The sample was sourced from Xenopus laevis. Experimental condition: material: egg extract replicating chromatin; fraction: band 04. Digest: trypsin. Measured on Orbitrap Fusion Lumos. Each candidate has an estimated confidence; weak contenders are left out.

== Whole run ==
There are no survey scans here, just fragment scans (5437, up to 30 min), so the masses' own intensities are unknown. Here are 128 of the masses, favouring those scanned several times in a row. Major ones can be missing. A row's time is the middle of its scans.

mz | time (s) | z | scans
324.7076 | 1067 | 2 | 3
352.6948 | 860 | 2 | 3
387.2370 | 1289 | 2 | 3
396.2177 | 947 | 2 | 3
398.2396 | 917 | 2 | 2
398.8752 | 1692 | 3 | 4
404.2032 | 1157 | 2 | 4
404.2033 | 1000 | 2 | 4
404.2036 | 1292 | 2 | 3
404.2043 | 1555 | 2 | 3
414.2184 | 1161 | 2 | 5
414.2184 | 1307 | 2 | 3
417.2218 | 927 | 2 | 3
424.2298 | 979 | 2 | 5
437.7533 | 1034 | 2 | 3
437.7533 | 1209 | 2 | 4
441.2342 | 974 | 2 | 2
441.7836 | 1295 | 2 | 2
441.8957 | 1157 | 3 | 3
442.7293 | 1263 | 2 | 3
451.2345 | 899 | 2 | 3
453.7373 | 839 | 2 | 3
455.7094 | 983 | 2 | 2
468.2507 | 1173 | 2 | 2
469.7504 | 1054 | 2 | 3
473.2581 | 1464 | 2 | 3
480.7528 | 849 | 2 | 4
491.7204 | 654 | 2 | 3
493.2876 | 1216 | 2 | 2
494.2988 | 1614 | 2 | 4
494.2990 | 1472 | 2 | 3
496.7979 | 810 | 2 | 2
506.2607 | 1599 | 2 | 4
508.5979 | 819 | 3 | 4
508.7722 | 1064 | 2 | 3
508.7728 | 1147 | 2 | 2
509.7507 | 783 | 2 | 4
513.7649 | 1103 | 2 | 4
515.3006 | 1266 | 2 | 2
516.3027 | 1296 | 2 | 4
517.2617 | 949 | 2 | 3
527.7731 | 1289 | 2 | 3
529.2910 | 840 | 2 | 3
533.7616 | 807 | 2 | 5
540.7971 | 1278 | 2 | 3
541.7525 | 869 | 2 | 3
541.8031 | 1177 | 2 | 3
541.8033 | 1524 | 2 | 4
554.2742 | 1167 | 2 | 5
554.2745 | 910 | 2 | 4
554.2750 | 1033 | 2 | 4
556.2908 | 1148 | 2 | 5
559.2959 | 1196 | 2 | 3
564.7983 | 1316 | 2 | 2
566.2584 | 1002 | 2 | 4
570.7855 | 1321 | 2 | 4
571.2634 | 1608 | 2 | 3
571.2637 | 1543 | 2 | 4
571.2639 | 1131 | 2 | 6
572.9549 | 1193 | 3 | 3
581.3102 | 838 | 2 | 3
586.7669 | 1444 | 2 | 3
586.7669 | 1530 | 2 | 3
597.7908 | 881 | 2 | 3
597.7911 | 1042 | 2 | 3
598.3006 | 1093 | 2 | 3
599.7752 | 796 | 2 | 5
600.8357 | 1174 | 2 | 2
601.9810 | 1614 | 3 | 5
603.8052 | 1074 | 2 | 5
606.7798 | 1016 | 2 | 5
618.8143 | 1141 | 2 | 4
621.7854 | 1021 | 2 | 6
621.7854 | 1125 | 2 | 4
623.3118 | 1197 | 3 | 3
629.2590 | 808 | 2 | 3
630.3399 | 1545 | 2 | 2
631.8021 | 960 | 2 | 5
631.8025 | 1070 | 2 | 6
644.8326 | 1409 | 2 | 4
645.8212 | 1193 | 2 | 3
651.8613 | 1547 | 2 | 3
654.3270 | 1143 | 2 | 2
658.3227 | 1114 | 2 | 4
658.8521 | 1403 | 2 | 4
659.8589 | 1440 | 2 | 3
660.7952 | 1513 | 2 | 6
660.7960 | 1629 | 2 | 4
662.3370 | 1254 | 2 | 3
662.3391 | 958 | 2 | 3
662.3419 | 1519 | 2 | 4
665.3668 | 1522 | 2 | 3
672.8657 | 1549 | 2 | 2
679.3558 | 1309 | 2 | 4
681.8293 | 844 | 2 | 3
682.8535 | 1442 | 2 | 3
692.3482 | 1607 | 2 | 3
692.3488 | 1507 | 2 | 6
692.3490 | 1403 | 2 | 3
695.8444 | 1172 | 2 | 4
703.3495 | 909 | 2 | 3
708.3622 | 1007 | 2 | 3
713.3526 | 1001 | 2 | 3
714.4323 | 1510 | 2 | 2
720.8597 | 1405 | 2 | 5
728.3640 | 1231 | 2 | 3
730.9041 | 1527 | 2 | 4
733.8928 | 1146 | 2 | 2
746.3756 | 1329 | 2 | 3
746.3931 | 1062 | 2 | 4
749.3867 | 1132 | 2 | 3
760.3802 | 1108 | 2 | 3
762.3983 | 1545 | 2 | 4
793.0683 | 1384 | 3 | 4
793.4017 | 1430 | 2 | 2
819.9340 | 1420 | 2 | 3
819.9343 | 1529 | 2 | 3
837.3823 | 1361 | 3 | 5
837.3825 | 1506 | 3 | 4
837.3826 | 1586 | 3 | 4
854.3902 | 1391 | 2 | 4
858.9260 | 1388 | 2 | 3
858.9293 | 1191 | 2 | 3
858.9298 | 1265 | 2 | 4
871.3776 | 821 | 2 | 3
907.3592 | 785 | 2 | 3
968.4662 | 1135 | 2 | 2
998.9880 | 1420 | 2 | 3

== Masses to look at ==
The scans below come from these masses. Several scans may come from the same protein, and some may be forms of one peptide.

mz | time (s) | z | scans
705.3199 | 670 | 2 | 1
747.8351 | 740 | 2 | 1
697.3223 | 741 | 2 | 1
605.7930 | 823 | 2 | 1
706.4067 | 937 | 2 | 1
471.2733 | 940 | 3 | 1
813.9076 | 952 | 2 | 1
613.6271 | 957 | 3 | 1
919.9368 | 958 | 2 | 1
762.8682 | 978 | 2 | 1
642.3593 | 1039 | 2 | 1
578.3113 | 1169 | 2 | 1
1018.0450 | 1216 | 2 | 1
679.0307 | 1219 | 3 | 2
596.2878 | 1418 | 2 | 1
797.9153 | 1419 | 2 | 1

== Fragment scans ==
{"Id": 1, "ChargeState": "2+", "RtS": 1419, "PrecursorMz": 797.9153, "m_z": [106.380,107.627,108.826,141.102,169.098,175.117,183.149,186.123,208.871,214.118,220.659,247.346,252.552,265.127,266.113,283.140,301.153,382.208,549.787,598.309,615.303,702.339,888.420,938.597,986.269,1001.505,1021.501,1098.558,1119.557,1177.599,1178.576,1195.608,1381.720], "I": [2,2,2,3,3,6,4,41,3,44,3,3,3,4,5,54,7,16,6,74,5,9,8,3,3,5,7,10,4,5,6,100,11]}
Likeliest peptide: NVSVPPLWSPEVDR 0.99
Source protein: Nuclear pore complex protein Nup153 (nup153, Q640Z6)
Labelled peaks: y1 = 175.117, a2 = 186.123, b2 = 214.118, b3-H2O = 283.140, b3 = 301.153, b4-H2O = 382.208, y9^2 = 549.787, y10^2 = 598.309, y5 = 615.303, y6 = 702.339, y7 = 888.420, y8 = 1001.505, y9 = 1098.558, y10-H2O = 1177.599, y10-NH3 = 1178.576, y10 = 1195.608, y12 = 1381.720

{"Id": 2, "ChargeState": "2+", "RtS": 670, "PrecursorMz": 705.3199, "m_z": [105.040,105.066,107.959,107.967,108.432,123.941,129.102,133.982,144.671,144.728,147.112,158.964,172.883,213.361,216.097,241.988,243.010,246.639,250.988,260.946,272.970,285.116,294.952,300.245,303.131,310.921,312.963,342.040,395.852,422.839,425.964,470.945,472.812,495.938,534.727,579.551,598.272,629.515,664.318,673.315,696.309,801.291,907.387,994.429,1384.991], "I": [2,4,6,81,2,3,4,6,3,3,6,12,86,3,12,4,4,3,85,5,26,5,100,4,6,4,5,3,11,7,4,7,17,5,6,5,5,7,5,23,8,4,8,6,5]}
Likeliest peptide: SQSLSHNSSM(+15.99)TSK 0.90
Source protein: Nuclear pore complex protein Nup153 (nup153, Q640Z6)
Labelled peaks: y1-H2O = 129.102, y1 = 147.112, b2 = 216.097, b3-H2O = 285.116, b3 = 303.131, prec-CH4SO^2 = 673.315, prec-H2O^2 = 696.309, y8 = 907.387, y9 = 994.429

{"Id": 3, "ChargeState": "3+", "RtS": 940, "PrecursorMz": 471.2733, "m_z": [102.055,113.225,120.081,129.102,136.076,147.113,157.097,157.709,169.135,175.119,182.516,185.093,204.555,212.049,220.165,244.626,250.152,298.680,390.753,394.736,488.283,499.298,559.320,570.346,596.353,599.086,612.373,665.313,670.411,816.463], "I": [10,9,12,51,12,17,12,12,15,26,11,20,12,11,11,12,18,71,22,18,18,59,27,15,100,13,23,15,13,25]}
Likeliest peptide: KKVESPFPPVQR 0.90
Source protein: Nuclear pore complex protein Nup153 (nup153, Q640Z6)
Labelled peaks: imm E = 102.055, imm F = 120.081, b2^2 = 129.102, internal SP-CO = 157.097, y1 = 175.119, internal SP = 185.093, y4^2 = 250.152, y5^2 = 298.680, y4 = 499.298, y5 = 596.353, b7 = 816.463

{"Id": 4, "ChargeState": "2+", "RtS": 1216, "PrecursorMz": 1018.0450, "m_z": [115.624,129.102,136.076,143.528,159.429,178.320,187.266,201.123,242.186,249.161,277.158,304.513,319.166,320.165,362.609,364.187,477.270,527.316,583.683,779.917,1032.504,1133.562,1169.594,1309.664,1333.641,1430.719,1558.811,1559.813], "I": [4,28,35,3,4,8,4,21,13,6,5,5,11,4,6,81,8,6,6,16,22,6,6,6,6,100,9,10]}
Likeliest peptide: SLYIKPSLTPSAVSNTNSR 0.90
Source protein: Nuclear pore complex protein Nup153 (nup153, Q640Z6)
Labelled peaks: imm Y = 136.076, b2 = 201.123, internal IK = 242.186, b3 = 364.187, b4 = 477.270, b15^2 = 779.917, y10 = 1032.504, y11 = 1133.562, y14 = 1430.719, y15 = 1558.811, y15 13C = 1559.813

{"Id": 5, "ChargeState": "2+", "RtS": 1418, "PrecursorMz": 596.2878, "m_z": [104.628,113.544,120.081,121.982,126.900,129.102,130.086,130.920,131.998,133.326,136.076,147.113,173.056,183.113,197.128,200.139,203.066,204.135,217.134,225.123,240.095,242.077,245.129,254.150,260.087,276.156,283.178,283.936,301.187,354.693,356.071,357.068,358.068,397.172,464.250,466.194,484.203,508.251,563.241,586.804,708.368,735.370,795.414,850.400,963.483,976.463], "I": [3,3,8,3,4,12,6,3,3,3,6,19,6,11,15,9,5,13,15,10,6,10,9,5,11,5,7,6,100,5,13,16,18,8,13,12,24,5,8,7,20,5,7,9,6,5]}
Likeliest peptide: (-17.03)-QLGDSPFYPGK 0.99
Source protein: Nuclear pore complex protein Nup153 (nup153, Q640Z6)
Labelled peaks: imm F = 120.081, y1-H2O = 129.102, y1-NH3 = 130.086, imm Y = 136.076, y1 = 147.113, internal GD = 173.056, a2 = 197.128, internal DS = 203.066, y2 = 204.135, internal PF-CO = 217.134, b2 = 225.123, internal GDS-H2O = 242.077, internal PF = 245.129, a3 = 254.150, internal GDS = 260.087, y3-H2O = 283.178, y3 = 301.187, y6^2 = 354.693, b4 = 397.172, y4 = 464.250, b5-H2O = 466.194, b5 = 484.203, b6-H2O = 563.241, y6 = 708.368

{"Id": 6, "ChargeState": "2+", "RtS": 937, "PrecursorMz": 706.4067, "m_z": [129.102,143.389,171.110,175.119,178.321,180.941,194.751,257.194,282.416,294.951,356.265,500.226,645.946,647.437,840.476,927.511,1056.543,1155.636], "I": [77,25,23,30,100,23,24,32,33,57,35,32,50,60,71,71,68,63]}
Likeliest peptide: KKVESPFPPVQR 0.90
Source protein: Nuclear pore complex protein Nup153 (nup153, Q640Z6)
Labelled peaks: y1 = 175.119, b2 = 257.194, b3 = 356.265, y7 = 840.476, y8 = 927.511, y9 = 1056.543, y10 = 1155.636

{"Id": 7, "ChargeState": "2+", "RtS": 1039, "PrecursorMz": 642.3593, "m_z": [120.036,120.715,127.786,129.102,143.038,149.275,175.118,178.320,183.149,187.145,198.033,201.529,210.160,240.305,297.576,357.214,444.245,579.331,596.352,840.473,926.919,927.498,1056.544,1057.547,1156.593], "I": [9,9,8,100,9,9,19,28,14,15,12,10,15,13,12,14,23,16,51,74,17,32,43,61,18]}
Relative to scan 6, this peptide measures about 128.09 Da lighter. Recurring here: scan 6's y1, y7, y8 and y9.
Likeliest peptide: KVESPFPPVQR 0.99
Source protein: Nuclear pore complex protein Nup153 (nup153, Q640Z6)
Labelled peaks: y1 = 175.118, b2-H2O = 210.160, b3 = 357.214, b4 = 444.245, y5 = 596.352, y7 = 840.473, y8 = 927.498, y9 = 1056.544

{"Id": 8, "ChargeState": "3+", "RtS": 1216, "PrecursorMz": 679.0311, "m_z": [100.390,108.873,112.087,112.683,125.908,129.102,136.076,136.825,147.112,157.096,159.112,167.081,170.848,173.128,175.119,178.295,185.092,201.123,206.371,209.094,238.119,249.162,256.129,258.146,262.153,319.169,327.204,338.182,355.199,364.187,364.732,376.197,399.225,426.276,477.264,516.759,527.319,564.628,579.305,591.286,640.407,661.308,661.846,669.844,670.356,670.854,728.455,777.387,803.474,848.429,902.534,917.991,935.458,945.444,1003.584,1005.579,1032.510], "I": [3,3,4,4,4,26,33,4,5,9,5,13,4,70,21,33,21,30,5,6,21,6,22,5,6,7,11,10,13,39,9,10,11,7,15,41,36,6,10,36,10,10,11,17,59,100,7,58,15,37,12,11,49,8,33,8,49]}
The same neutral mass as scan 4, in a different charge state and at about the same time. The peaks in common include that scan's b2, b3 and y10.
Likeliest peptide: SLYIKPSLTPSAVSNTNSR 0.99
Source protein: Nuclear pore complex protein Nup153 (nup153, Q640Z6)
Labelled peaks: imm R-NH3 = 112.087, imm Y = 136.076, internal PS-CO = 157.096, internal PS-H2O = 167.081, a2 = 173.128, y1 = 175.119, internal PS = 185.092, b2 = 201.123, internal PSA-H2O = 238.119, internal PSA = 256.129, internal SAV = 258.146, y2 = 262.153, internal PSAV = 355.199, b3 = 364.187, y3 = 376.197, internal PSLT = 399.225, y10^2 = 516.759, y5 = 591.286, y7 = 777.387, y8 = 848.429, b8 = 902.534, y17^2 = 917.991, y9 = 935.458, b9 = 1003.584, y10 = 1032.510

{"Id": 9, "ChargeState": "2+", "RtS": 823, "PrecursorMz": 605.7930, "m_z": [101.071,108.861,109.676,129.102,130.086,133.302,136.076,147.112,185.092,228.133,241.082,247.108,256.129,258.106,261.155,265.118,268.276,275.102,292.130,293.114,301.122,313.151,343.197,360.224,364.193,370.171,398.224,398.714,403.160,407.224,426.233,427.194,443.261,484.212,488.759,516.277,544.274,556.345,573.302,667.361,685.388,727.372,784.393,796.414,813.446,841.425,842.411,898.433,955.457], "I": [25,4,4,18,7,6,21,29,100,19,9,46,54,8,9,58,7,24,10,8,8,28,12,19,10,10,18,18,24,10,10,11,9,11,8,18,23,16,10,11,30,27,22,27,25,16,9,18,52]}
Likeliest peptide: (+42.01)-AAAGGGGPGGPGTGGK 0.99
Source protein: Nuclear pore complex protein Nup153 (nup153, Q640Z6)
Labelled peaks: y1-H2O = 129.102, y1-NH3 = 130.086, y1 = 147.112, b2 = 185.092, a3 = 228.133, b3 = 256.129, y3 = 261.155, b4 = 313.151, y9^2 = 364.193, b5 = 370.171, b6 = 427.194, b7 = 484.212, y6 = 516.277, y7 = 573.302, y9 = 727.372, y10 = 784.393, y12 = 898.433, y13 = 955.457

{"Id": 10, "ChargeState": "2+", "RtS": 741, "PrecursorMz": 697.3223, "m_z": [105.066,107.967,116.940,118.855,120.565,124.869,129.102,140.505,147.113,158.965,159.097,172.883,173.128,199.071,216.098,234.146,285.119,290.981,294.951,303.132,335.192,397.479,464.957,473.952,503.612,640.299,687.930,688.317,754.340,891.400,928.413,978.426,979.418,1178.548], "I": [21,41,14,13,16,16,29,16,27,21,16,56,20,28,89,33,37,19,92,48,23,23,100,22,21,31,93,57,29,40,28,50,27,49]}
Relative to scan 2, this peptide measures about 16.00 Da lighter. Recurring here: that scan's b2, b3 and y1. Shifted by that mass: scan 2's y8 to 891.400, y9 to 978.426.
Likeliest peptide: SQSLSHNSSMTSK 0.99
Source protein: Nuclear pore complex protein Nup153 (nup153, Q640Z6)
Labelled peaks: y1-H2O = 129.102, y1 = 147.113, b2-NH3 = 199.071, b2 = 216.098, y2 = 234.146, b3-H2O = 285.119, b3 = 303.132, y3 = 335.192, b6 = 640.299, prec-H2O^2 = 688.317, b7 = 754.340, y8 = 891.400, b9 = 928.413, y9 = 978.426, y11 = 1178.548

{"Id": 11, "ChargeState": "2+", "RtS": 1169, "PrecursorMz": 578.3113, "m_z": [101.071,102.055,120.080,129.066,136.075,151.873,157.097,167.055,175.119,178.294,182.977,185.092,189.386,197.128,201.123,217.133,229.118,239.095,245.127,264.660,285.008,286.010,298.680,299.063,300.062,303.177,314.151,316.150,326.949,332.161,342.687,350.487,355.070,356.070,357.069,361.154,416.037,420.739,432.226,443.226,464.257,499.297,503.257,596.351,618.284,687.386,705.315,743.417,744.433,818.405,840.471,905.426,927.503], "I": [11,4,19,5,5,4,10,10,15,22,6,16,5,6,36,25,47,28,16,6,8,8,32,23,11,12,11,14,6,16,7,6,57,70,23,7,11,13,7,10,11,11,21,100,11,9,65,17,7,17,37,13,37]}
Against scan 7, the neutral mass is about 128.10 Da lighter. Recurring here: scan 7's y1, y5, y7 and y8. Shifted by that mass: scan 7's b3 to 229.118 (b2 here), b4 to 316.150 (b3 here).
Likeliest peptide: VESPFPPVQR 0.99
Source protein: Nuclear pore complex protein Nup153 (nup153, Q640Z6)
Labelled peaks: imm Q = 101.071, imm E = 102.055, imm F = 120.080, y1 = 175.119, a2 = 201.123, b2 = 229.118, y5^2 = 298.680, y2 = 303.177, internal SPF-H2O = 314.151, b3 = 316.150, internal SPF = 332.161, y7^2 = 420.739, y8^2 = 464.257, y4 = 499.297, y5 = 596.351, y6 = 743.417, y7 = 840.471, y8 = 927.503

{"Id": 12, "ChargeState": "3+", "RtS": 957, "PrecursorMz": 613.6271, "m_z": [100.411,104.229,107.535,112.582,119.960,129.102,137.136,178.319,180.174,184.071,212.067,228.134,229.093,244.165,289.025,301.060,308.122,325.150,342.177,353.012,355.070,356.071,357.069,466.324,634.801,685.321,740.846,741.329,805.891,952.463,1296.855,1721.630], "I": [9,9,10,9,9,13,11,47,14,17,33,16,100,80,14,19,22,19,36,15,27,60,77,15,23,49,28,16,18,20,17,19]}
Likeliest peptide: NNLQTTSQSHSFSYPK 0.90
Source protein: Nuclear pore complex protein Nup153 (nup153, Q640Z6)
Labelled peaks: y1-H2O = 129.102, b2-NH3 = 212.067, internal NL = 228.134, b2 = 229.093, y2 = 244.165, b3-NH3 = 325.150, b3 = 342.177, y11^2 = 634.801, y12^2 = 685.321, y13-NH3^2 = 740.846, y14^2 = 805.891, y8 = 952.463

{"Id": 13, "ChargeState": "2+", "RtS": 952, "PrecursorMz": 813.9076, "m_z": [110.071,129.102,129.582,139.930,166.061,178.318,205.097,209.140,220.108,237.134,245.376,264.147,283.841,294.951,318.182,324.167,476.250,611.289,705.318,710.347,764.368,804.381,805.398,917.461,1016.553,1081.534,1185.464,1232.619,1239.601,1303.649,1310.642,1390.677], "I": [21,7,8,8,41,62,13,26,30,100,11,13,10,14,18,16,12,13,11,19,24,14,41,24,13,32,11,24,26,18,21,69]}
Likeliest peptide: VHSASEVIVNDTEAR 0.99
Source protein: Nuclear pore complex protein Nup153 (nup153, Q640Z6)
Labelled peaks: imm H = 110.071, a2 = 209.140, b2 = 237.134, b3 = 324.167, y4 = 476.250, b6 = 611.289, y6 = 705.318, b7 = 710.347, y14^2 = 764.368, y7 = 804.381, prec-NH3^2 = 805.398, y8 = 917.461, y9 = 1016.553, y11 = 1232.619, y12 = 1303.649, y13 = 1390.677
Looks chimeric with: FGLASASTTTEETGKK (2+, m/z 814.41): b2 = 205.097, b3 = 318.182, y10 = 1081.534, y12 = 1239.601, y13 = 1310.642

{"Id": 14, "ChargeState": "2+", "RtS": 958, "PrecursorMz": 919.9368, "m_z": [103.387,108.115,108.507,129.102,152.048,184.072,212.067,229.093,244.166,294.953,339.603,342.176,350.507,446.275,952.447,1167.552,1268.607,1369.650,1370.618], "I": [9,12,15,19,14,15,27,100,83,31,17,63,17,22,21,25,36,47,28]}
Same neutral mass as scan 12, at another charge and at about the same time. Recurring here: that scan's b2, b3, y2 and y8.
Likeliest peptide: NNLQTTSQSHSFSYPK 0.90
Source protein: Nuclear pore complex protein Nup153 (nup153, Q640Z6)
Labelled peaks: y1-H2O = 129.102, b2-NH3 = 212.067, b2 = 229.093, y2 = 244.166, b3 = 342.176, y8 = 952.447, y10 = 1167.552, y11 = 1268.607, y12 = 1369.650

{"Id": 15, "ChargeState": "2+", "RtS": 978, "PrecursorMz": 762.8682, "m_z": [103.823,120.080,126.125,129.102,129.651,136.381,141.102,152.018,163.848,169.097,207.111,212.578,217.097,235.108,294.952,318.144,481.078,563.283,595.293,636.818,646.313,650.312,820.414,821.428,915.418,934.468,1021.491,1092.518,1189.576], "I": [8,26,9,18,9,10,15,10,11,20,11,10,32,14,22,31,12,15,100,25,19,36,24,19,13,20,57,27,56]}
Likeliest peptide: FSTPASNGLSSGTGGGK 0.99
Source protein: Nuclear pore complex protein Nup153 (nup153, Q640Z6)
Labelled peaks: imm F = 120.080, y1-H2O = 129.102, internal PA-CO = 141.102, internal PA = 169.097, a2 = 207.111, b2-H2O = 217.097, b2 = 235.108, b3-H2O = 318.144, y7 = 563.283, y14^2 = 595.293, y15-H2O^2 = 636.818, y8 = 650.312, y10 = 820.414, y11 = 934.468, y12 = 1021.491, y13 = 1092.518, y14 = 1189.576

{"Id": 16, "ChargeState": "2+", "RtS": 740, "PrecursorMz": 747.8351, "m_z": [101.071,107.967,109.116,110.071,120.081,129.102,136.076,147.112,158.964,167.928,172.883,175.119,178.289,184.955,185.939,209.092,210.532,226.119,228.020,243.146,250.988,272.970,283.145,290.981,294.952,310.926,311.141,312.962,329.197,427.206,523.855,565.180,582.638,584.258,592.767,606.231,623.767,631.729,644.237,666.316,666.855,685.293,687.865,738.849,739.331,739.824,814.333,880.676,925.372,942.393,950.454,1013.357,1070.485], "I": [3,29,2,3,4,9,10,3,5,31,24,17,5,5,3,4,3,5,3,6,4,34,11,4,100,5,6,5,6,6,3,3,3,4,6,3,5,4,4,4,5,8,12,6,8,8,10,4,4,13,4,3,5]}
Likeliest peptide: YFNKQEEEHDR 0.99
Source protein: Nuclear pore complex protein Nup153 (nup153, Q640Z6)
Labelled peaks: imm Q = 101.071, imm H = 110.071, imm F = 120.081, imm Y = 136.076, y1 = 175.119, a2 = 283.145, b2 = 311.141, y3 = 427.206, y9-NH3^2 = 584.258, y9^2 = 592.767, y5 = 685.293, prec-NH3^2 = 739.331, y6 = 814.333, y7-NH3 = 925.372, y7 = 942.393, y8 = 1070.485

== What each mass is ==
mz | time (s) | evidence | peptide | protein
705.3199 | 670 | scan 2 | SQSLSHNSSM(+15.99)TSK | nup153
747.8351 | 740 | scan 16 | YFNKQEEEHDR | nup153
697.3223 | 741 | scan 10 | SQSLSHNSSMTSK | nup153
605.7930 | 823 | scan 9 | (+42.01)-AAAGGGGPGGPGTGGK | nup153
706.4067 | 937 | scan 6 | KKVESPFPPVQR | nup153
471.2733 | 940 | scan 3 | KKVESPFPPVQR | nup153
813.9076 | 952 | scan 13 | VHSASEVIVNDTEAR | nup153
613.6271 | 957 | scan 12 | NNLQTTSQSHSFSYPK | nup153
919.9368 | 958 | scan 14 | NNLQTTSQSHSFSYPK | nup153
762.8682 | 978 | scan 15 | FSTPASNGLSSGTGGGK | nup153
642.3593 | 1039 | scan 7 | KVESPFPPVQR | nup153
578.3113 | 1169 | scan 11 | VESPFPPVQR | nup153
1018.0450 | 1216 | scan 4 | SLYIKPSLTPSAVSNTNSR | nup153
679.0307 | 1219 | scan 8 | SLYIKPSLTPSAVSNTNSR | nup153
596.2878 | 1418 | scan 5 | (-17.03)-QLGDSPFYPGK | nup153
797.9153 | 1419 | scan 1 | NVSVPPLWSPEVDR | nup153

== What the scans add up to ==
- Scans 1, 2, 3, 4, 5, 6, 7, 8, 9, 10, 11, 12, 13, 14, 15 and 16: 12 peptides of Nuclear pore complex protein Nup153 (nup153, Q640Z6). These scans cover residues 2-17, 61-86, 214-240, 265-275, 365-376, 390-408 and 421-453 of its 1605 residues.